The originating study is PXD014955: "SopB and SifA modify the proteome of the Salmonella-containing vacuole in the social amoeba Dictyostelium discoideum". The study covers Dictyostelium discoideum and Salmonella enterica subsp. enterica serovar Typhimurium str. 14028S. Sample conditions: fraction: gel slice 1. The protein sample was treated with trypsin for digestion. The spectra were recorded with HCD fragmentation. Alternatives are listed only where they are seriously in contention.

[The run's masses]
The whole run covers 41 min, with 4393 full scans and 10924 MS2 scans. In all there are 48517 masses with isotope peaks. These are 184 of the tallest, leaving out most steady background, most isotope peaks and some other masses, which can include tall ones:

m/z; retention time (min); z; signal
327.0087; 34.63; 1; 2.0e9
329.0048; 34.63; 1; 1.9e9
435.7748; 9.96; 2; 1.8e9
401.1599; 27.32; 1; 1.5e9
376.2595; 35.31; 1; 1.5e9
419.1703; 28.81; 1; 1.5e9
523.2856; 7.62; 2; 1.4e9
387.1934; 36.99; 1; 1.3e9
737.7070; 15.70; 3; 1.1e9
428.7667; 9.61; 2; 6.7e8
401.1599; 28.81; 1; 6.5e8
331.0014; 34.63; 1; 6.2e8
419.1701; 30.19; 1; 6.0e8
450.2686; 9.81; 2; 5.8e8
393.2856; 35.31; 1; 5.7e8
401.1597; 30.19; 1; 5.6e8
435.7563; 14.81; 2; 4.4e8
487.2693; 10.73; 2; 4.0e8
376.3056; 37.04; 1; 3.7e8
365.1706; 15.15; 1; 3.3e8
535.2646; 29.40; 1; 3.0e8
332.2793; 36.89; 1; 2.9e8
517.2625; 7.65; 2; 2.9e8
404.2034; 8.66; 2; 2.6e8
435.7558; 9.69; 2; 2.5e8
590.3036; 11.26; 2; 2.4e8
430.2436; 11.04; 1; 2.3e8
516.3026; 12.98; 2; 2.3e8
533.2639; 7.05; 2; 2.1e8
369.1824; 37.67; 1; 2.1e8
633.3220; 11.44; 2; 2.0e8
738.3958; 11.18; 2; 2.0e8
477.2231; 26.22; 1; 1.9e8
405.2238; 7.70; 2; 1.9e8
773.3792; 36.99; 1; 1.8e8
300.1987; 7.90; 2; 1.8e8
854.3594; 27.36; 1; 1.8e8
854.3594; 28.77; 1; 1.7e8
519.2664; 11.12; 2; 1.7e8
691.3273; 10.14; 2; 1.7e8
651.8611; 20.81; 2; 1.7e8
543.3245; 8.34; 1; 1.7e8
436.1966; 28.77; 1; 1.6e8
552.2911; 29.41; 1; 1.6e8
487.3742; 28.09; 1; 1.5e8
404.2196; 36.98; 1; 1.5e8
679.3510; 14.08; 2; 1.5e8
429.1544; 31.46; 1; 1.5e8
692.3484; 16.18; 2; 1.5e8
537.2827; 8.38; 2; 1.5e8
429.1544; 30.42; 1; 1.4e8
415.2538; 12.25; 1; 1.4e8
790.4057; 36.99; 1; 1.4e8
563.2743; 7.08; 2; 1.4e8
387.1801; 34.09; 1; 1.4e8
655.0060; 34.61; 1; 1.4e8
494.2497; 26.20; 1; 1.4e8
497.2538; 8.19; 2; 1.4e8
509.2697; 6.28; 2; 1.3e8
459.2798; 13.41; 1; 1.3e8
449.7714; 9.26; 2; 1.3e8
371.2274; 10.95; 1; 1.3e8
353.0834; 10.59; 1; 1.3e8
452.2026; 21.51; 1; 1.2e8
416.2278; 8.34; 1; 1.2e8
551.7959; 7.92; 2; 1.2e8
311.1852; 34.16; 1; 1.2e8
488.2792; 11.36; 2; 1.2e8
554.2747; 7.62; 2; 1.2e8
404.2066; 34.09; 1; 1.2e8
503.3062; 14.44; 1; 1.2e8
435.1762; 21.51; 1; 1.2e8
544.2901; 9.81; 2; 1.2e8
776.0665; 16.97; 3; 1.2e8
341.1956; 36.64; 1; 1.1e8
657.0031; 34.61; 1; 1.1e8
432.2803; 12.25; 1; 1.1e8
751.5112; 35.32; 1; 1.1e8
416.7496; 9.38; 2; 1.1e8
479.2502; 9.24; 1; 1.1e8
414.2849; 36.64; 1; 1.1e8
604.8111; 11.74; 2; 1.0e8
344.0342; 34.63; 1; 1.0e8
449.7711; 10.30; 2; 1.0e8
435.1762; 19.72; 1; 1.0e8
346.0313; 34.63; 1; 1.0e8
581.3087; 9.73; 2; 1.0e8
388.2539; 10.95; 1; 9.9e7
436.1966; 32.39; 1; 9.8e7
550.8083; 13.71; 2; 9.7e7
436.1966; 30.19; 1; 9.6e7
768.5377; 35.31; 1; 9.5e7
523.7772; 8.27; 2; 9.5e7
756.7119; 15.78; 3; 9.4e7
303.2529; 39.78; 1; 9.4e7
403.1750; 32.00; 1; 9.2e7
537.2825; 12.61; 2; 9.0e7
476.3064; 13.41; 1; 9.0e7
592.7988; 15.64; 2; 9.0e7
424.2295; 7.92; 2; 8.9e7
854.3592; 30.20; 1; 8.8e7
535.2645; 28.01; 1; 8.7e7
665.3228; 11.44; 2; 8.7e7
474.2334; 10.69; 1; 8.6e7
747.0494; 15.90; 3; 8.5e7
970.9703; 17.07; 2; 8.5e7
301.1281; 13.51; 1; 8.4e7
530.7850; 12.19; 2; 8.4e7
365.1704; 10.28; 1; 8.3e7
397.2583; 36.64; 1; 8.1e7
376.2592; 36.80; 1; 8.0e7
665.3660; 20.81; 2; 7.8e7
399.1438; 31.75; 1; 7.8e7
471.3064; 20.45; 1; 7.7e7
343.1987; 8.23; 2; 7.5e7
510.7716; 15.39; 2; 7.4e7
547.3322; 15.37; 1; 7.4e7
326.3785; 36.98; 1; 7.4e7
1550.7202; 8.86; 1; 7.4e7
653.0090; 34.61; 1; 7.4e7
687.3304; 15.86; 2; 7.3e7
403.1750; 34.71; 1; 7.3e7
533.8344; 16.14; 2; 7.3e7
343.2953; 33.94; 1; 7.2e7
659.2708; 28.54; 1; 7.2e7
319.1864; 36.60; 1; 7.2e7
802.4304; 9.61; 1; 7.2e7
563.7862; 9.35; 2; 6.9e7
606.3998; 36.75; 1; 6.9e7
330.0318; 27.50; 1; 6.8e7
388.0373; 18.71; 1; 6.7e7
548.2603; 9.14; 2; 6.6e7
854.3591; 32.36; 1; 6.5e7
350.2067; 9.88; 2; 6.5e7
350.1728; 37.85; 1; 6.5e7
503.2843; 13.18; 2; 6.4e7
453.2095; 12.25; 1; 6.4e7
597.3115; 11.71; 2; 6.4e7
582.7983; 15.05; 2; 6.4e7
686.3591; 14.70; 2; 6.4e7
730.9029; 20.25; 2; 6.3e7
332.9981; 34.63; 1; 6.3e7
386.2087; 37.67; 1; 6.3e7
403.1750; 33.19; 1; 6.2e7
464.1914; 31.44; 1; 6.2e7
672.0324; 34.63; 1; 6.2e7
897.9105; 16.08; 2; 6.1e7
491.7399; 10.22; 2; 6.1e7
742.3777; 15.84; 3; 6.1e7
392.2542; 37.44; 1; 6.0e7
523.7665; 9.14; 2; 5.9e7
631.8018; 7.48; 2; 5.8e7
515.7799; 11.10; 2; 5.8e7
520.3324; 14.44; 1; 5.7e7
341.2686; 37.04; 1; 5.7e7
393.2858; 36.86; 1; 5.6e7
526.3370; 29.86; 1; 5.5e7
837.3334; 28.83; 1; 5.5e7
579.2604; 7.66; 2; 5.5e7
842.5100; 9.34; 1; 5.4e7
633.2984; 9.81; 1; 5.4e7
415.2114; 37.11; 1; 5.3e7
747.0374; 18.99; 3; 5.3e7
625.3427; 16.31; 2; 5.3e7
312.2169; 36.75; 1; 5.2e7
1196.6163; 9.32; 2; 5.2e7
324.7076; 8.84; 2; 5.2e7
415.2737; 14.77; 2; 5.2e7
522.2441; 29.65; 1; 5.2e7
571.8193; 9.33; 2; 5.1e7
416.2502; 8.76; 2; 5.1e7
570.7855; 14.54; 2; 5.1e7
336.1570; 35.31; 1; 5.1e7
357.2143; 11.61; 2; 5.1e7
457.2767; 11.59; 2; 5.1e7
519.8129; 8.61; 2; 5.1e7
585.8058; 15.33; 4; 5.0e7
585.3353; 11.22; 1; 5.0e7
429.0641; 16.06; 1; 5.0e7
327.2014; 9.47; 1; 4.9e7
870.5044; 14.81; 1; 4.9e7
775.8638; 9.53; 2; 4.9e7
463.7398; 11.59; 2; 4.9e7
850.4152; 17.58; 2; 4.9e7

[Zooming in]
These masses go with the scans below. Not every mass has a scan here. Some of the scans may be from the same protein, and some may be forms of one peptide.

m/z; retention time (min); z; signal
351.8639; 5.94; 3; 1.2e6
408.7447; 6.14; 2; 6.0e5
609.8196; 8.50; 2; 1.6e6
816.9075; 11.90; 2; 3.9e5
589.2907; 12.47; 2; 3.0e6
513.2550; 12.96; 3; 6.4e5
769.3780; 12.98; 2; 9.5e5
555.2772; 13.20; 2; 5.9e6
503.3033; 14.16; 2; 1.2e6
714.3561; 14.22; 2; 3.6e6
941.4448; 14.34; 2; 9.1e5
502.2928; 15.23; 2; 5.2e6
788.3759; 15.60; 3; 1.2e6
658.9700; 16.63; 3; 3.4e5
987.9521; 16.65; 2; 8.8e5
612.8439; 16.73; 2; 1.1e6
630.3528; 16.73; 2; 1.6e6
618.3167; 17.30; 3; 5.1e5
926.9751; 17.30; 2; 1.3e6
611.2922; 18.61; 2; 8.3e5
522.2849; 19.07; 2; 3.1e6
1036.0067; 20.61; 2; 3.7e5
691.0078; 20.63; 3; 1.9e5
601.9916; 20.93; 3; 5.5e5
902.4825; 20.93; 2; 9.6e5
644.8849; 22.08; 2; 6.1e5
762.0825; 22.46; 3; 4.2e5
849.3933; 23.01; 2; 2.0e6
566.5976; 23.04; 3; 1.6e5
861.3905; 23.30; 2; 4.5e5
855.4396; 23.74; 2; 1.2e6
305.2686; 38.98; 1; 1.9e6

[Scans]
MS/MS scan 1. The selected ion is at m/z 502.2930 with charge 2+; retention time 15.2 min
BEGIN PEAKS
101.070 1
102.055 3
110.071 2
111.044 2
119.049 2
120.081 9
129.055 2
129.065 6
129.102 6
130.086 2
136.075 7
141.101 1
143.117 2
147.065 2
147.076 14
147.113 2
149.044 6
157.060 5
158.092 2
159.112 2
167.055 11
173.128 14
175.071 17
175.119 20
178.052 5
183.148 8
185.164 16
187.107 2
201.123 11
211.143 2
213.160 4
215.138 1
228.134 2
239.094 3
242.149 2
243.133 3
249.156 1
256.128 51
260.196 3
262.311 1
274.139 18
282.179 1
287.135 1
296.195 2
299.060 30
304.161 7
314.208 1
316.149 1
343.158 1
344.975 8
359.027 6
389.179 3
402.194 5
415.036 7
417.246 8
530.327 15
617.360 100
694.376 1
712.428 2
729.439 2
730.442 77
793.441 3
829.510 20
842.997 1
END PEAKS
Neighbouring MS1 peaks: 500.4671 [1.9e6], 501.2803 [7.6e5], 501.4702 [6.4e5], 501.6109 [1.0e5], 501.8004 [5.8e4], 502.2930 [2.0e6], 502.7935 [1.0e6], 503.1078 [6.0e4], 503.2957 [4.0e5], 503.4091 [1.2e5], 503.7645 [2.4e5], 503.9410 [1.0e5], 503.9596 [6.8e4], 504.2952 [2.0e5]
Proposed peptide: SSVISLLER [99%]
Source protein: ABC transporter B family member 2 (abcB2, Q54BT3)
Interpreted peaks: 102.055 is E immonium, 147.076 is a2, 157.060 is b2-H2O, 158.092 is y1-NH3, 159.112 is SV-CO internal, 173.128 is IS-CO internal, 175.071 is b2, 175.119 is y1, 185.164 is VI-CO internal, 187.107 is SV internal, 201.123 is IS internal, 213.160 is VI internal, 215.138 is LE-CO internal, 243.133 is LE internal, 256.128 is b3-H2O, 274.139 is b3, 287.135 is y2-NH3, 296.195 is ISL-H2O internal, 304.161 is y2, 314.208 is ISL internal, 417.246 is y3, 530.327 is y4, 617.360 is y5, 712.428 is y6-H2O, 730.442 is y6, 829.510 is y7

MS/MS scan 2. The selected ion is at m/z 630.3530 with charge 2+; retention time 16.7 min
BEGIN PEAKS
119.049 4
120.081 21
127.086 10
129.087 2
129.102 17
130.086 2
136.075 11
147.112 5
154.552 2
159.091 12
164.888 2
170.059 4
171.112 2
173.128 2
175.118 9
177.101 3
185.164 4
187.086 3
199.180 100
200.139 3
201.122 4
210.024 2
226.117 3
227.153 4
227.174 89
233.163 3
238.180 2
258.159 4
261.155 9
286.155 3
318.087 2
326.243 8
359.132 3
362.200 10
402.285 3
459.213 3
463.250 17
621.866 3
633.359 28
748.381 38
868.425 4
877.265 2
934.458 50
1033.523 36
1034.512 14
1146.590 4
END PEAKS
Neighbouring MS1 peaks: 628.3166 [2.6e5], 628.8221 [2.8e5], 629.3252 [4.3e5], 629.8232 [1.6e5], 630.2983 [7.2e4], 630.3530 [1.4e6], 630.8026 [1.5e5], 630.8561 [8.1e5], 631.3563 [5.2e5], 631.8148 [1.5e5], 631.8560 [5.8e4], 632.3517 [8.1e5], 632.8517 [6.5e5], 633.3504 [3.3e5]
Proposed peptide: LLVWDGLTTNK [99%]
Source protein: Guanine nucleotide-binding protein subunit beta (gpbA, P36408)
Interpreted peaks: 129.102 is y1-H2O, 130.086 is y1-NH3, 147.112 is y1, 159.091 is W immonium, 171.112 is GL internal, 199.180 is a2, 227.174 is b2, 258.159 is VW-CO internal, 261.155 is y2, 286.155 is VW internal, 326.243 is b3, 359.132 is WDG internal, 362.200 is y3, 463.250 is y4, 633.359 is y6, 748.381 is y7, 934.458 is y8, 1033.523 is y9

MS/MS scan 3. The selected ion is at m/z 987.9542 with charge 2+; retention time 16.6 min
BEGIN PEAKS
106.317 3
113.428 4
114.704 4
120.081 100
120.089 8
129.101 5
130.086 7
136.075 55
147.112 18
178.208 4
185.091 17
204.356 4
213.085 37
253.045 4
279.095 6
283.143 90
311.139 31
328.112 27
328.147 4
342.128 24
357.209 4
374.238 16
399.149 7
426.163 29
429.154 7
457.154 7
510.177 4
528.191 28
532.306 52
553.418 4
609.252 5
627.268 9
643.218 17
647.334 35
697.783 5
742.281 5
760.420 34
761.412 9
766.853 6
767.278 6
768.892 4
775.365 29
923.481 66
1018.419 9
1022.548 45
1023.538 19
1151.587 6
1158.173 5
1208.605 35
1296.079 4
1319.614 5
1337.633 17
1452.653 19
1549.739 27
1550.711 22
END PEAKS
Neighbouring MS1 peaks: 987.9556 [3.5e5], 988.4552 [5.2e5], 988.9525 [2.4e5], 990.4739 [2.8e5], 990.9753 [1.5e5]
Proposed peptide: FYDPDEGEVYLDGTNIK [99%]
Source protein: ABC transporter B family member 2 (abcB2, Q54BT3)
Interpreted peaks: 120.081 is F immonium, 129.101 is y1-H2O, 130.086 is y1-NH3, 136.075 is Y immonium, 147.112 is y1, 185.091 is DP-CO internal, 213.085 is DP internal, 279.095 is YD internal, 283.143 is a2, 311.139 is b2, 328.112 is DPD internal, 342.128 is PDE internal, 357.209 is y3-NH3, 374.238 is y3, 399.149 is PDEG internal, 426.163 is b3, 457.154 is DPDE internal, 528.191 is PDEGE internal, 532.306 is y5, 647.334 is y6, 760.420 is y7, 766.853 is y14-NH3^2, 767.278 is b6, 775.365 is y14^2, 923.481 is y8, 1022.548 is y9, 1151.587 is y10, 1208.605 is y11, 1337.633 is y12, 1452.653 is y13, 1549.739 is y14

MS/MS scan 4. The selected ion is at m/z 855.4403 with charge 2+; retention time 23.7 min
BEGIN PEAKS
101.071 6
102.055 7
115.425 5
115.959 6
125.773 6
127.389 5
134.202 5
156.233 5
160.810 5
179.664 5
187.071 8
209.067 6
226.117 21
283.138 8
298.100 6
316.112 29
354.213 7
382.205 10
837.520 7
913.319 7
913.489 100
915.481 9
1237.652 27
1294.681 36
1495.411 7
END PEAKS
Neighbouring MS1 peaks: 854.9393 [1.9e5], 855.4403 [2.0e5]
Proposed peptide: EGEVGPQVPFFSLFR via the M+1 peak [90%]
Source protein: ABC transporter B family member 2 (abcB2, Q54BT3)
Interpreted peaks: 101.071 is Q immonium, 102.055 is a1, 187.071 is b2, 226.117 is PQ internal, 283.138 is GPQ internal, 298.100 is b3-H2O, 316.112 is b3, 382.205 is VGPQ internal, 913.489 is y7, 1237.652 is y10, 1294.681 is y11

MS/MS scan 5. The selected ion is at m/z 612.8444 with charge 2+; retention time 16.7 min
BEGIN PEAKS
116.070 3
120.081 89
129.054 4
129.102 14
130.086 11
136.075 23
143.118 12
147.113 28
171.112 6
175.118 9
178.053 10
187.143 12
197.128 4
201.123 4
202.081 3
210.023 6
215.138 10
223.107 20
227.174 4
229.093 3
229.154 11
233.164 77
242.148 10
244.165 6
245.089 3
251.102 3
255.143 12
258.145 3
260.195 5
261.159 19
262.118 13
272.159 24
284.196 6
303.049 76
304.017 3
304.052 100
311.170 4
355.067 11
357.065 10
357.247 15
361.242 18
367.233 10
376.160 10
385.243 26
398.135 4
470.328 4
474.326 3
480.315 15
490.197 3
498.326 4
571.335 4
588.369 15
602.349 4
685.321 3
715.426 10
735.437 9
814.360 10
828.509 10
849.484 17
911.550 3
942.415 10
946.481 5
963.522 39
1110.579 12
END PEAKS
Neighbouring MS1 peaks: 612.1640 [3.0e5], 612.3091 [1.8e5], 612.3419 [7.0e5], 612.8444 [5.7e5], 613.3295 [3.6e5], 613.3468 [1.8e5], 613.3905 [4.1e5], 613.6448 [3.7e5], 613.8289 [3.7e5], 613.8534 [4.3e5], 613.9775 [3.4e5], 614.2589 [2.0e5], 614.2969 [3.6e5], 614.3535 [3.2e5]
Proposed peptide: IFNNFNLTIK via the M+1 peak [99%]
Source protein: ABC transporter B family member 2 (abcB2, Q54BT3)
Interpreted peaks: 120.081 is F immonium, 129.102 is y1-H2O, 130.086 is y1-NH3, 147.113 is y1, 233.164 is a2, 260.195 is y2, 261.159 is b2, 361.242 is y3, 376.160 is FNN internal, 474.326 is y4, 588.369 is y5, 735.437 is y6, 849.484 is y7, 946.481 is b8-H2O, 963.522 is y8

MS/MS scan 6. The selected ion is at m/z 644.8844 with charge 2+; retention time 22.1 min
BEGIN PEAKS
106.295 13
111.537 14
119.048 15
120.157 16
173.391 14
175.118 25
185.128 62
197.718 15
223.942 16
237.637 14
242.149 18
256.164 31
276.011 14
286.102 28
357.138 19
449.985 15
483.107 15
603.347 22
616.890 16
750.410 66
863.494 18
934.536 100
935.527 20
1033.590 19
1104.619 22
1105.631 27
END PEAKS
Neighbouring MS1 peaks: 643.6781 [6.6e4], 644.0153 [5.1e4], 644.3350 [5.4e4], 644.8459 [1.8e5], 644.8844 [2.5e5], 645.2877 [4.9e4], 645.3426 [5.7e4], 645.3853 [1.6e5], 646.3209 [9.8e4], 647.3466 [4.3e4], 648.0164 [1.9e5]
Proposed peptide: LAAVAIFSLIDR [99%]
Source protein: ABC transporter B family member 2 (abcB2, Q54BT3)
Interpreted peaks: 175.118 is y1, 185.128 is b2, 242.149 is AAV internal, 256.164 is b3, 603.347 is y5, 750.410 is y6, 863.494 is y7, 934.536 is y8, 1033.590 is y9

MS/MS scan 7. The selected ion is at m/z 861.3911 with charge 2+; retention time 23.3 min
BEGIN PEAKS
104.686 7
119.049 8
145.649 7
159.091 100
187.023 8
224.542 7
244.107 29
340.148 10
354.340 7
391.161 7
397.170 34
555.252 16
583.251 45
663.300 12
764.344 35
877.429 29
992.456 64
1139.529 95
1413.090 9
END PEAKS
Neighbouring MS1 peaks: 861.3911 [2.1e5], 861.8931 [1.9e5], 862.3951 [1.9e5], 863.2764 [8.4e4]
Proposed peptide: (-17.03)-QDIGWFDLTENSTGR [99%]
Source protein: ABC transporter B family member 2 (abcB2, Q54BT3)
Interpreted peaks: 159.091 is W immonium, 244.107 is GW internal, 340.148 is b3, 397.170 is b4, 555.252 is a5, 583.251 is b5, 663.300 is y6, 764.344 is y7, 877.429 is y8, 992.456 is y9, 1139.529 is y10

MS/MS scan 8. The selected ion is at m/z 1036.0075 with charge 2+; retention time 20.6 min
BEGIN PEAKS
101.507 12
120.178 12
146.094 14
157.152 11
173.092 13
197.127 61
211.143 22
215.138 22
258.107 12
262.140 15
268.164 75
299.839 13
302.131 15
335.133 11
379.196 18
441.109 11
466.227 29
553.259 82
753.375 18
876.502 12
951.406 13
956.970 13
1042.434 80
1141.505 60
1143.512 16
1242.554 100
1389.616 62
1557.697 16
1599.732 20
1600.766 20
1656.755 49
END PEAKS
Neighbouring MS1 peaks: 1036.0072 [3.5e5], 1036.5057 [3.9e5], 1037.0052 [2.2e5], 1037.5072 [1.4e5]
Proposed peptide: ITAEGPLFTVC(+57.02)ETVSGFDK [99%]
Source protein: Putative fatty acid elongase DDB_G0272012 (DDB_G0272012, Q86JM5)
Interpreted peaks: 173.092 is TA internal, 197.127 is b2-H2O, 211.143 is PL internal, 215.138 is b2, 258.107 is AEG internal, 262.140 is y2, 268.164 is b3-H2O, 302.131 is TAE internal, 466.227 is y4, 553.259 is y5, 753.375 is y7, 1042.434 is y9, 1141.505 is y10, 1242.554 is y11, 1389.616 is y12, 1599.732 is y14, 1656.755 is y15

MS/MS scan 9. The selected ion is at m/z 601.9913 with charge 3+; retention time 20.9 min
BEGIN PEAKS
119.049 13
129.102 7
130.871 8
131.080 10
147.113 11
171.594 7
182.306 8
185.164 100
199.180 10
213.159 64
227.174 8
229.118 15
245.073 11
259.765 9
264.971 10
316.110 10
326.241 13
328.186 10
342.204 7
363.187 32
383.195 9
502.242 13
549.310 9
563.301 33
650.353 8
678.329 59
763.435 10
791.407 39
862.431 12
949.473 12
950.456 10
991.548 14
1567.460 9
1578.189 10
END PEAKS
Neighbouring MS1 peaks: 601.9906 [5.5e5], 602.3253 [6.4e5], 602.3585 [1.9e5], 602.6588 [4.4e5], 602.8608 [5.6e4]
Proposed peptide: VLLLDEATSALDTVSEK [99%]
Source protein: ABC transporter B family member 2 (abcB2, Q54BT3)
Interpreted peaks: 129.102 is y1-H2O, 147.113 is y1, 185.164 is a2, 199.180 is LL-CO internal, 213.159 is b2, 227.174 is LL internal, 229.118 is LD internal, 245.073 is DE internal, 316.110 is DEA internal, 326.241 is b3, 363.187 is y3, 563.301 is y5, 678.329 is y6, 791.407 is y7, 949.473 is y9

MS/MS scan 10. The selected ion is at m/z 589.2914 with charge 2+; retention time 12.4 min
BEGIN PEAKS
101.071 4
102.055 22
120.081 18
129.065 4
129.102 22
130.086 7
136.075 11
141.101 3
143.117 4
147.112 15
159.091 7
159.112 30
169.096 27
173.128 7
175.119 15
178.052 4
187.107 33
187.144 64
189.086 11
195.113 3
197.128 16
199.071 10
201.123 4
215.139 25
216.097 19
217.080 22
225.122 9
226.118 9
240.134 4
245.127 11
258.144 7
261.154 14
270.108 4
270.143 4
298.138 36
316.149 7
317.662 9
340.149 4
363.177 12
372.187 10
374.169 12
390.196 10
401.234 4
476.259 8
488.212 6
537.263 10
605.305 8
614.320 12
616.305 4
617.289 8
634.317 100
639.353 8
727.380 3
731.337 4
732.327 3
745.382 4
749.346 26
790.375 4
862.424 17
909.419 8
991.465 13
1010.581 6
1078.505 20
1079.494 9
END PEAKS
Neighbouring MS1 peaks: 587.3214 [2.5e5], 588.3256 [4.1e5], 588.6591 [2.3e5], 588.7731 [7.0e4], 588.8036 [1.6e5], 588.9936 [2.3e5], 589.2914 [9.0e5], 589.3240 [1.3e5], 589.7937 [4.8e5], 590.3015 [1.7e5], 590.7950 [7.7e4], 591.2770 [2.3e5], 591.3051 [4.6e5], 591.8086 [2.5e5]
Proposed peptide: VSEIDPFENK [99%]
Source protein: ABC transporter B family member 2 (abcB2, Q54BT3)
Interpreted peaks: 102.055 is E immonium, 120.081 is F immonium, 129.102 is y1-H2O, 130.086 is y1-NH3, 147.112 is y1, 159.112 is a2, 169.096 is b2-H2O, 187.107 is b2, 189.086 is SE-CO internal, 199.071 is SE-H2O internal, 217.080 is SE internal, 245.127 is PF internal, 261.154 is y2, 298.138 is b3-H2O, 316.149 is b3, 317.662 is y5^2, 372.187 is y3-H2O, 374.169 is PFE internal, 390.196 is y3, 488.212 is PFEN internal, 537.263 is y4, 616.305 is y5-H2O, 617.289 is y5-NH3, 634.317 is y5, 731.337 is y6-H2O, 749.346 is y6, 862.424 is y7, 991.465 is y8, 1078.505 is y9

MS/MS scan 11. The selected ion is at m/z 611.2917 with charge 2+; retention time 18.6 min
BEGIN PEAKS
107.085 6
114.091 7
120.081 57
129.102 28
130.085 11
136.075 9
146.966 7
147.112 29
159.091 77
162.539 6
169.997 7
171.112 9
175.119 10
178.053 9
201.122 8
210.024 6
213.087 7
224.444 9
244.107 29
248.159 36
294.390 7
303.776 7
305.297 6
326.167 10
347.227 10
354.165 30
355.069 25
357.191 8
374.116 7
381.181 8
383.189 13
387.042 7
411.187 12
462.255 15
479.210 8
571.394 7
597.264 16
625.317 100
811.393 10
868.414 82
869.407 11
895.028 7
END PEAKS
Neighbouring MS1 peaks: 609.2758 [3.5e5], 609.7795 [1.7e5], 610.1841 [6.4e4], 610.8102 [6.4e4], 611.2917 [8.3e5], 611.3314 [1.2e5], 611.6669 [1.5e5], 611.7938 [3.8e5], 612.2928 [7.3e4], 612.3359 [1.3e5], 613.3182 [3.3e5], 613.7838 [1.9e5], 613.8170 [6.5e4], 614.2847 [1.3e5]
Proposed peptide: (-17.03)-QEIGWYDVTK [99%]
Source protein: ABC transporter B family member 2 (abcB2, Q54BT3)
Interpreted peaks: 129.102 is y1-H2O, 130.085 is y1-NH3, 136.075 is Y immonium, 147.112 is y1, 159.091 is W immonium, 171.112 is IG internal, 201.122 is VT internal, 213.087 is a2, 244.107 is GW internal, 248.159 is y2, 326.167 is a3, 347.227 is y3, 354.165 is b3, 357.191 is IGW internal, 383.189 is a4, 411.187 is b4, 462.255 is y4, 479.210 is YDVT internal, 597.264 is b5, 625.317 is y5, 811.393 is y6, 868.414 is y7

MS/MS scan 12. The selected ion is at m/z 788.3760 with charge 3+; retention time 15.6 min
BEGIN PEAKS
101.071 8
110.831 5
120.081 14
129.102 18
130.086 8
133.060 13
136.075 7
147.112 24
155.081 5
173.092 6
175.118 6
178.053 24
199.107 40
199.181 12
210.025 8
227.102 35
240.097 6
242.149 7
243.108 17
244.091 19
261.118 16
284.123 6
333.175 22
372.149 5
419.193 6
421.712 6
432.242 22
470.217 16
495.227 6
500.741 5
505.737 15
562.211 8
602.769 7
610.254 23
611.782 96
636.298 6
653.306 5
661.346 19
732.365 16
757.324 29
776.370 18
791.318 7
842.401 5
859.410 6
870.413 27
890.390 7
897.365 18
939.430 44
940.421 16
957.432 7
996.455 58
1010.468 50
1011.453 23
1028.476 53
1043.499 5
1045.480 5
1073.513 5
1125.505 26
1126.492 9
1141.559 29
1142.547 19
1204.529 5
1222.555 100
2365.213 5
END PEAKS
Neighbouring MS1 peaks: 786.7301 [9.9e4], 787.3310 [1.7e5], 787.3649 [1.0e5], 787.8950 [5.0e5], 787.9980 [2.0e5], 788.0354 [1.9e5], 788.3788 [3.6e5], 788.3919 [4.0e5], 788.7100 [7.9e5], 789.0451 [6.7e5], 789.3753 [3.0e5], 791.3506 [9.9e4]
Proposed peptide: TANAHDFISALPEGYDTQVGEK [99%]
Source protein: ABC transporter B family member 2 (abcB2, Q54BT3)
Interpreted peaks: 101.071 is Q immonium, 120.081 is F immonium, 129.102 is y1-H2O, 130.086 is y1-NH3, 136.075 is Y immonium, 147.112 is y1, 155.081 is b2-H2O, 173.092 is b2, 199.107 is PE-CO internal, 227.102 is PE internal, 284.123 is PEG internal, 333.175 is y3, 432.242 is y4, 470.217 is y8^2, 495.227 is b5, 505.737 is b10-H2O^2, 562.211 is PEGYD internal, 602.769 is y11-H2O^2, 610.254 is b6, 611.782 is y11^2, 661.346 is y6, 757.324 is b7, 776.370 is y7, 870.413 is b8, 939.430 is y8, 940.421 is b9-NH3, 957.432 is b9, 996.455 is y9, 1010.468 is b10-H2O, 1011.453 is b10-NH3, 1028.476 is b10, 1125.505 is y10, 1141.559 is b11, 1204.529 is y11-H2O, 1222.555 is y11

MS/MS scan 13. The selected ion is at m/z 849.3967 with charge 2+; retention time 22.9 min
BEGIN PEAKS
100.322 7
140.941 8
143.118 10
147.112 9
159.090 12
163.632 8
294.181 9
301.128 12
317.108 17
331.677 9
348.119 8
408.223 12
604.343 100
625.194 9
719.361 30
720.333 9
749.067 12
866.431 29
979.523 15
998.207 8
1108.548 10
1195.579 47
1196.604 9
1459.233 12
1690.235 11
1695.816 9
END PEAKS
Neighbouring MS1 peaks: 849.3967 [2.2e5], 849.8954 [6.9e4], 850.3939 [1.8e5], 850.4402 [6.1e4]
Proposed peptide: DSNWSELFDPVNFK [99%]
Source protein: Putative fatty acid elongase DDB_G0272012 (DDB_G0272012, Q86JM5)
Interpreted peaks: 147.112 is y1, 159.090 is W immonium, 294.181 is y2, 301.128 is NW internal, 317.108 is b3, 408.223 is y3, 604.343 is y5, 719.361 is y6, 866.431 is y7, 979.523 is y8, 1108.548 is y9, 1195.579 is y10

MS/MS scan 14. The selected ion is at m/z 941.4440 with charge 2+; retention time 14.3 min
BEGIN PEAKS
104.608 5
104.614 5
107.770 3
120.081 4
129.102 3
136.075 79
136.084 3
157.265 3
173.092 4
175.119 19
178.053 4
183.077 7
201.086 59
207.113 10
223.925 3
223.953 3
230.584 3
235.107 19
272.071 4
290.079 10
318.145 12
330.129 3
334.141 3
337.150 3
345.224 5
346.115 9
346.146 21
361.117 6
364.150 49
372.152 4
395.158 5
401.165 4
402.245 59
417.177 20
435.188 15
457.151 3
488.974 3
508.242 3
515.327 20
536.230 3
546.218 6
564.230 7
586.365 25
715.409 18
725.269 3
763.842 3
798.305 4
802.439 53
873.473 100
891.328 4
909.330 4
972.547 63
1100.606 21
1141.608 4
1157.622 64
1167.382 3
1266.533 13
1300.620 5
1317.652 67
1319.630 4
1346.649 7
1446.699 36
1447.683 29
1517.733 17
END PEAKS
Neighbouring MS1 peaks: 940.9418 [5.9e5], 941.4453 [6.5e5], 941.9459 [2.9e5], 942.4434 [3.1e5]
Proposed peptide: EAYAEC(+57.02)GQVASEAIGGIR via the M+1 peak [99%]
Source protein: ABC transporter B family member 2 (abcB2, Q54BT3)
Interpreted peaks: 136.075 is Y immonium, 173.092 is a2, 175.119 is y1, 183.077 is b2-H2O, 201.086 is b2, 207.113 is AY-CO internal, 235.107 is AY internal, 272.071 is EC(+57.02)-H2O internal, 290.079 is EC(+57.02) internal, 345.224 is y3, 346.115 is C(+57.02)GQ internal, 361.117 is AEC(+57.02) internal, 364.150 is b3, 402.245 is y4, 417.177 is b4-H2O, 435.188 is b4, 515.327 is y5, 536.230 is a5, 546.218 is b5-H2O, 564.230 is b5, 586.365 is y6, 715.409 is y7, 802.439 is y8, 873.473 is y9, 891.328 is b8-H2O, 909.330 is b8, 972.547 is y10, 1100.606 is y11, 1157.622 is y12, 1300.620 is y13-NH3, 1317.652 is y13, 1446.699 is y14, 1517.733 is y15

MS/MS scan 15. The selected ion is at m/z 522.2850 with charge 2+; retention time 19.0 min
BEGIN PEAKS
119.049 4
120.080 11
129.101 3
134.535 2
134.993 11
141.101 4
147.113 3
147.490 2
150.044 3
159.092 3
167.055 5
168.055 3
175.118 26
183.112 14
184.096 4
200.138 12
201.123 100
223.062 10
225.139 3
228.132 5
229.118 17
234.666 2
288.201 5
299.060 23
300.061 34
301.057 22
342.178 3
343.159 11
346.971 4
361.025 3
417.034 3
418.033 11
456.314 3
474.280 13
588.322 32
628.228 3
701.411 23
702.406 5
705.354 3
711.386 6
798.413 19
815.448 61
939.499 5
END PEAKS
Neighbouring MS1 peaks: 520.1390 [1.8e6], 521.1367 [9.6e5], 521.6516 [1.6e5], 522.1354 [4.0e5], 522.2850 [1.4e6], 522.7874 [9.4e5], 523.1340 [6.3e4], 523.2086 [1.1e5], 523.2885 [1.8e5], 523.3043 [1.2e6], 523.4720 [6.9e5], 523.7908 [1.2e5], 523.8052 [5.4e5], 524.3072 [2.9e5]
Proposed peptide: DLNLNWLR [99%]
Source protein: ABC transporter B family member 2 (abcB2, Q54BT3)
Interpreted peaks: 159.092 is W immonium, 175.118 is y1, 200.138 is LN-CO internal, 201.123 is a2, 228.132 is LN internal, 229.118 is b2, 288.201 is y2, 342.178 is NLN internal, 343.159 is b3, 474.280 is y3, 588.322 is y4, 701.411 is y5, 798.413 is y6-NH3, 815.448 is y6

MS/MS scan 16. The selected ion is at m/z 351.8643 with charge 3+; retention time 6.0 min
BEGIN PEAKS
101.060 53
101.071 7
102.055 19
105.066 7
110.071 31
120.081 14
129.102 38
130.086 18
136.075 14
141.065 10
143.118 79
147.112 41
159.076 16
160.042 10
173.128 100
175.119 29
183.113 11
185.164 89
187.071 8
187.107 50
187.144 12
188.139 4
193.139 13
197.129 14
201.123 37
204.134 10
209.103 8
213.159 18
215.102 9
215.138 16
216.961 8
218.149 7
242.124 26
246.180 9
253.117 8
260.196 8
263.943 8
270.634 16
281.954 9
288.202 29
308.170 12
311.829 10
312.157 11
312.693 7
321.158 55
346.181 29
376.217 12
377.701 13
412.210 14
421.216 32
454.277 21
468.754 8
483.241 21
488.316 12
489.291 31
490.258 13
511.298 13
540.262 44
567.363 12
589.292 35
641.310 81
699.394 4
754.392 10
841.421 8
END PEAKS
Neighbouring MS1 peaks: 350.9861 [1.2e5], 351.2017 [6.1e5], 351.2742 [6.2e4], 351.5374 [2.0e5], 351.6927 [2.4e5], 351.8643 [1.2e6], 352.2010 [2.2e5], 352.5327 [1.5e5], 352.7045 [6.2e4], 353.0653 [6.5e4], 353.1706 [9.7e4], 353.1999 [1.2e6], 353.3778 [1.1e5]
Proposed peptide: VLSLTGHGNR [99%]
Source protein: Guanine nucleotide-binding protein subunit beta (gpbA, P36408)
Interpreted peaks: 110.071 is H immonium, 175.119 is y1, 185.164 is a2, 213.159 is b2, 242.124 is y4^2, 270.634 is y5^2, 312.157 is y6-H2O^2, 321.158 is y6^2, 346.181 is y3, 377.701 is y7^2, 412.210 is y8-H2O^2, 421.216 is y8^2, 468.754 is y9-H2O^2, 483.241 is y4, 540.262 is y5, 641.310 is y6, 754.392 is y7, 841.421 is y8

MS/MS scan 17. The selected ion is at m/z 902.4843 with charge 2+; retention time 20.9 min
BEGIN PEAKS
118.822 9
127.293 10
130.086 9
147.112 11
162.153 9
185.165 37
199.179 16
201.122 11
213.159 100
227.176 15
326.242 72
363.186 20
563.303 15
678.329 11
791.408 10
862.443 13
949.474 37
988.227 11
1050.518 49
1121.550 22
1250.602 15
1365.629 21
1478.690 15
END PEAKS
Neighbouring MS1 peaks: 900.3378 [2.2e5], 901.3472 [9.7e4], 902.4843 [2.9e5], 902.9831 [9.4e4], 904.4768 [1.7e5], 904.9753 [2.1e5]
The same neutral mass as scan 9, at another charge and at about the same time. The peaks in common include scan 9's b2, b3, y1, y3, y5, y6, y7 and y9.
Proposed peptide: VLLLDEATSALDTVSEK [99%]
Source protein: ABC transporter B family member 2 (abcB2, Q54BT3)
Interpreted peaks: 130.086 is y1-NH3, 147.112 is y1, 185.165 is a2, 201.122 is TV internal, 213.159 is b2, 326.242 is b3, 363.186 is y3, 563.303 is y5, 678.329 is y6, 791.408 is y7, 862.443 is y8, 949.474 is y9, 1050.518 is y10, 1121.550 is y11, 1250.602 is y12, 1365.629 is y13, 1478.690 is y14

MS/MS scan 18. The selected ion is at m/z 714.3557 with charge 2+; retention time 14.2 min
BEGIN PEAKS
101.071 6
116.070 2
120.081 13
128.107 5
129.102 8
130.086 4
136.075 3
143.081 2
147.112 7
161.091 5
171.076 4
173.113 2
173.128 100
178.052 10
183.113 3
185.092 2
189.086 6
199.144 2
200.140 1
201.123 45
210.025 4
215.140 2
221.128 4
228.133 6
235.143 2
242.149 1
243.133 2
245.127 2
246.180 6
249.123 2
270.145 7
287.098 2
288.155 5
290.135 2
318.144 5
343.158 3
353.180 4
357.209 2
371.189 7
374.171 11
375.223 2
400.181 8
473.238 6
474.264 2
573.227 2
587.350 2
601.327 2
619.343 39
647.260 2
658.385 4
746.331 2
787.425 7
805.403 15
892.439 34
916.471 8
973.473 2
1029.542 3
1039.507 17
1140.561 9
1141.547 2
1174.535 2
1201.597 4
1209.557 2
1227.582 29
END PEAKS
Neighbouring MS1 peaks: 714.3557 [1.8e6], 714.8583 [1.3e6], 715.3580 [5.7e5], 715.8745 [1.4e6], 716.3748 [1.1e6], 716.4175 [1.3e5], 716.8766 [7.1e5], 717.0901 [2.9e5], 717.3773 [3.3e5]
Proposed peptide: TVSTFSGEPFEVK [99%]
Source protein: ABC transporter B family member 2 (abcB2, Q54BT3)
Interpreted peaks: 120.081 is F immonium, 129.102 is y1-H2O, 130.086 is y1-NH3, 147.112 is y1, 161.091 is ST-CO internal, 171.076 is ST-H2O internal, 173.128 is a2, 183.113 is b2-H2O, 189.086 is ST internal, 201.123 is b2, 221.128 is TF-CO internal, 245.127 is PF internal, 246.180 is y2, 249.123 is TF internal, 270.145 is b3-H2O, 288.155 is b3, 357.209 is y3-H2O, 371.189 is b4-H2O, 374.171 is EPF internal, 375.223 is y3, 473.238 is PFEV internal, 601.327 is y5-H2O, 619.343 is y5, 805.403 is y7, 892.439 is y8, 1039.507 is y9, 1140.561 is y10, 1227.582 is y11

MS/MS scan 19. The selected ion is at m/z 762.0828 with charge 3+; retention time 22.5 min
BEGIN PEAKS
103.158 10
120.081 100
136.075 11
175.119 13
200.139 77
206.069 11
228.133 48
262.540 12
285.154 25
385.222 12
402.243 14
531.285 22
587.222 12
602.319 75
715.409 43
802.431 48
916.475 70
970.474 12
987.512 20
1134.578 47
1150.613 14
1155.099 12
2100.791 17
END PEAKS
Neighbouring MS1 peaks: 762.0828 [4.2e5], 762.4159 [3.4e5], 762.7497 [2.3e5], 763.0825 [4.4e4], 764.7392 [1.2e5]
Proposed peptide: NIGLVSQEPVLFANSIAENIR [99%]
Source protein: ABC transporter B family member 2 (abcB2, Q54BT3)
Interpreted peaks: 120.081 is F immonium, 175.119 is y1, 200.139 is a2, 228.133 is b2, 285.154 is b3, 385.222 is y3-NH3, 402.243 is y3, 531.285 is y4, 602.319 is y5, 715.409 is y6, 802.431 is y7, 916.475 is y8, 970.474 is y9-NH3, 987.512 is y9, 1134.578 is y10

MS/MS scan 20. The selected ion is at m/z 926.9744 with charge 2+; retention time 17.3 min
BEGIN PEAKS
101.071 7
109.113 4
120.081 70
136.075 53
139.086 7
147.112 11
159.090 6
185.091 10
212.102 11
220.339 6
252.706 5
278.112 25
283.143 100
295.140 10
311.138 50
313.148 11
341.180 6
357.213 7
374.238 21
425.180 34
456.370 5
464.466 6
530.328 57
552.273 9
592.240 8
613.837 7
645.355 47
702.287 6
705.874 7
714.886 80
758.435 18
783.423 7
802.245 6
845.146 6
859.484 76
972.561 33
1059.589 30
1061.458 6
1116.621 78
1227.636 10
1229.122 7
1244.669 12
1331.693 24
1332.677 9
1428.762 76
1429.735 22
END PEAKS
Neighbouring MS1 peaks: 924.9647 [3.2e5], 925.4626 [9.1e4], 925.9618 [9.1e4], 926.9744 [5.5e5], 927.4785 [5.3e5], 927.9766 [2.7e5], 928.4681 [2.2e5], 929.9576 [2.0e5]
Proposed peptide: FYNPSQGSITIDGVNIK [99%]
Source protein: ABC transporter B family member 2 (abcB2, Q54BT3)
Interpreted peaks: 101.071 is Q immonium, 120.081 is F immonium, 136.075 is Y immonium, 147.112 is y1, 185.091 is PS internal, 212.102 is NP internal, 278.112 is YN internal, 283.143 is a2, 295.140 is PSQ-H2O internal, 311.138 is b2, 313.148 is PSQ internal, 357.213 is y3-NH3, 374.238 is y3, 425.180 is b3, 530.328 is y5, 592.240 is b5-NH3, 613.837 is y12-H2O^2, 645.355 is y6, 705.874 is y14-H2O^2, 714.886 is y14^2, 758.435 is y7, 859.484 is y8, 972.561 is y9, 1059.589 is y10, 1116.621 is y11, 1227.636 is y12-NH3, 1244.669 is y12, 1331.693 is y13, 1428.762 is y14

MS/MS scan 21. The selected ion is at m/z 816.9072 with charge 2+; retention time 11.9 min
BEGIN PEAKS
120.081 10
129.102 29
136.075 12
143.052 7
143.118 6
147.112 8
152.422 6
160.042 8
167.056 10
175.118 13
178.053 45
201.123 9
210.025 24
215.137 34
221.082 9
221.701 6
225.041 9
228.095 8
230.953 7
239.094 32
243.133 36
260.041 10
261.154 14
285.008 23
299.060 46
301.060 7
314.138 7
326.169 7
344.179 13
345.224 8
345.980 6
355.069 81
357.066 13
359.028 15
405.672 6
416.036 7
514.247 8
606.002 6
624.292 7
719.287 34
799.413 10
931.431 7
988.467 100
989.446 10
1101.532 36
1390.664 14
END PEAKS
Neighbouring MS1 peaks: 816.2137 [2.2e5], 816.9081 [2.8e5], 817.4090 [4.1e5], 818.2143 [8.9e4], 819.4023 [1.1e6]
Proposed peptide: LETSTIGLVNDNDNK [99%]
Source protein: ABC transporter B family member 2 (abcB2, Q54BT3)
Interpreted peaks: 129.102 is y1-H2O, 147.112 is y1, 215.137 is a2, 243.133 is b2, 261.154 is y2, 326.169 is b3-H2O, 344.179 is b3, 514.247 is b5-H2O, 719.287 is y6, 931.431 is y8, 988.467 is y9, 1101.532 is y10, 1390.664 is y13

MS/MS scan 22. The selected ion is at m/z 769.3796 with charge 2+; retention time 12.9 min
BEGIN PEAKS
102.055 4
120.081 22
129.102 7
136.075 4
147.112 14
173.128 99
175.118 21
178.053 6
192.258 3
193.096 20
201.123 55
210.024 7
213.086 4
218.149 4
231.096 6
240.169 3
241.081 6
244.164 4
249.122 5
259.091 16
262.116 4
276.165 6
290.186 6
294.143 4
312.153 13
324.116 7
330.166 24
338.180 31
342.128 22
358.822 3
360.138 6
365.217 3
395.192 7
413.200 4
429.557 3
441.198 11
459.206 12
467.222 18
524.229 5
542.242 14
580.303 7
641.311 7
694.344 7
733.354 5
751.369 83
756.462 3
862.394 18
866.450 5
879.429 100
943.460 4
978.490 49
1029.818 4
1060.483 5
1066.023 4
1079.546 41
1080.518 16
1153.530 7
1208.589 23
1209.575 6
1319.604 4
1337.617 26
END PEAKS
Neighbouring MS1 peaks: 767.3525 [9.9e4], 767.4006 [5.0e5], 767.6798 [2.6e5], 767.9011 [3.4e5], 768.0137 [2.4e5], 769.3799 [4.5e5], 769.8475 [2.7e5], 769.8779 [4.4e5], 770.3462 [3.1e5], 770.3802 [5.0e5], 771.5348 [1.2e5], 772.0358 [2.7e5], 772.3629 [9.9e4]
Proposed peptide: SIEETVQGNIEYR [99%]
Source protein: ABC transporter B family member 2 (abcB2, Q54BT3)
Interpreted peaks: 102.055 is E immonium, 136.075 is Y immonium, 173.128 is a2, 175.118 is y1, 201.123 is b2, 213.086 is ET-H2O internal, 231.096 is ET internal, 241.081 is EE-H2O internal, 259.091 is EE internal, 312.153 is b3-H2O, 330.166 is b3, 338.180 is y2, 342.128 is EET-H2O internal, 360.138 is EET internal, 441.198 is b4-H2O, 459.206 is b4, 467.222 is y3, 542.242 is b5-H2O, 580.303 is y4, 641.311 is b6-H2O, 694.344 is y5, 733.354 is y6-H2O, 751.369 is y6, 862.394 is y7-NH3, 879.429 is y7, 978.490 is y8, 1079.546 is y9, 1208.589 is y10, 1319.604 is y11-H2O, 1337.617 is y11

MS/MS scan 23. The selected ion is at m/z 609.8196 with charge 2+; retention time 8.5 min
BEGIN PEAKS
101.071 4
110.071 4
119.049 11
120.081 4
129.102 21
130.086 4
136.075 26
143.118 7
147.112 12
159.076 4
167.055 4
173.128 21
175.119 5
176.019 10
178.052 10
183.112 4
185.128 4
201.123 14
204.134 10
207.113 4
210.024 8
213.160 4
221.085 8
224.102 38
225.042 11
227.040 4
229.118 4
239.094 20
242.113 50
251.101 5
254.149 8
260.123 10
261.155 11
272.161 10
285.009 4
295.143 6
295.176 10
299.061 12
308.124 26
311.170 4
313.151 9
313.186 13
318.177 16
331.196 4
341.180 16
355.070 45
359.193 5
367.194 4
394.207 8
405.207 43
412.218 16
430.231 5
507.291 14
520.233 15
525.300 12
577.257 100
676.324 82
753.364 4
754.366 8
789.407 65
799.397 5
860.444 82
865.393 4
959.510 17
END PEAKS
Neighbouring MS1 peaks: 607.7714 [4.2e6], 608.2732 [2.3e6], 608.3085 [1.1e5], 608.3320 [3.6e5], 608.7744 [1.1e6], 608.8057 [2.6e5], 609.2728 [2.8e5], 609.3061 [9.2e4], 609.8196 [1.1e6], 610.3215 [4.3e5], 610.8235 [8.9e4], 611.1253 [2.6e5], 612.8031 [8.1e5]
Proposed peptide: GTTVALVGDSGGGK [99%]
Source protein: ABC transporter B family member 2 (abcB2, Q54BT3)
Interpreted peaks: 129.102 is y1-H2O, 130.086 is y1-NH3, 147.112 is y1, 159.076 is b2, 173.128 is TV-CO internal, 183.112 is TV-H2O internal, 185.128 is AL internal, 201.123 is TV internal, 204.134 is y2, 213.160 is LV internal, 242.113 is b3-H2O, 254.149 is TVA-H2O internal, 260.123 is b3, 261.155 is y3, 272.161 is TVA internal, 318.177 is y4, 331.196 is a4, 341.180 is b4-H2O, 359.193 is b4, 405.207 is y5, 412.218 is b5-H2O, 430.231 is b5, 520.233 is y6, 525.300 is b6-H2O, 577.257 is y7, 676.324 is y8, 789.407 is y9, 860.444 is y10, 959.510 is y11

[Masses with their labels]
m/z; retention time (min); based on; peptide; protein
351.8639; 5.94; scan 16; VLSLTGHGNR; gpbA
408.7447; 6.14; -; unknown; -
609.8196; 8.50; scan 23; GTTVALVGDSGGGK; abcB2
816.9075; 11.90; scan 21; LETSTIGLVNDNDNK; abcB2
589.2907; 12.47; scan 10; VSEIDPFENK; abcB2
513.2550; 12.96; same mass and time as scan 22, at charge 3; SIEETVQGNIEYR; abcB2
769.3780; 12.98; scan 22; SIEETVQGNIEYR; abcB2
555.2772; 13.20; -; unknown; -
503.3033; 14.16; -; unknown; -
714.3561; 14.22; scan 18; TVSTFSGEPFEVK; abcB2
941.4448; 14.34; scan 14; EAYAEC(+57.02)GQVASEAIGGIR via the M+1 peak; abcB2
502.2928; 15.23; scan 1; SSVISLLER; abcB2
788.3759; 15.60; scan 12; TANAHDFISALPEGYDTQVGEK; abcB2
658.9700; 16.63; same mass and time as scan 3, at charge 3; FYDPDEGEVYLDGTNIK; abcB2
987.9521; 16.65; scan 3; FYDPDEGEVYLDGTNIK; abcB2
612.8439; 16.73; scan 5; IFNNFNLTIK via the M+1 peak; abcB2
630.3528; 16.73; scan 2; LLVWDGLTTNK; gpbA
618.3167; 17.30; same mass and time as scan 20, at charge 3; FYNPSQGSITIDGVNIK; abcB2
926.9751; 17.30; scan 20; FYNPSQGSITIDGVNIK; abcB2
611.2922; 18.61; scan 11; (-17.03)-QEIGWYDVTK; abcB2
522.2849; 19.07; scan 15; DLNLNWLR; abcB2
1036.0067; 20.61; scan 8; ITAEGPLFTVC(+57.02)ETVSGFDK; DDB_G0272012
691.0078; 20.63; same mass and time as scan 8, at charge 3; ITAEGPLFTVC(+57.02)ETVSGFDK; DDB_G0272012
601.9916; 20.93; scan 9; VLLLDEATSALDTVSEK; abcB2
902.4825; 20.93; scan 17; VLLLDEATSALDTVSEK; abcB2
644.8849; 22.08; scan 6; LAAVAIFSLIDR; abcB2
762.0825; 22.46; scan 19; NIGLVSQEPVLFANSIAENIR; abcB2
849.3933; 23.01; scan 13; DSNWSELFDPVNFK; DDB_G0272012
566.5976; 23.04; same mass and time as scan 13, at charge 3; DSNWSELFDPVNFK; DDB_G0272012
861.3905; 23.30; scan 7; (-17.03)-QDIGWFDLTENSTGR; abcB2
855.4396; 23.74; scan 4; EGEVGPQVPFFSLFR via the M+1 peak; abcB2
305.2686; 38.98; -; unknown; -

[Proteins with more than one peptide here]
- Scans 1, 3, 4, 5, 6, 7, 9, 10, 11, 12, 14, 15, 17, 18, 19, 20, 21, 22 and 23: 18 peptides of ABC transporter B family member 2 (abcB2, Q54BT3). These scans cover residues 116-130, 231-240, 336-348, 465-477, 491-500, 502-515, 525-541, 551-571, 588-609, 757-771, 888-902, 977-994, 1127-1148, 1201-1234 and 1318-1334 of its 1397 residues.
- Scans 2 and 16: 2 peptides of Guanine nucleotide-binding protein subunit beta (gpbA, P36408). These scans cover residues 86-96 and 312-321 of its 347 residues.
- Scans 8 and 13: 2 peptides of Putative fatty acid elongase DDB_G0272012 (DDB_G0272012, Q86JM5). These scans cover residues 27-40 and 110-128 of its 296 residues.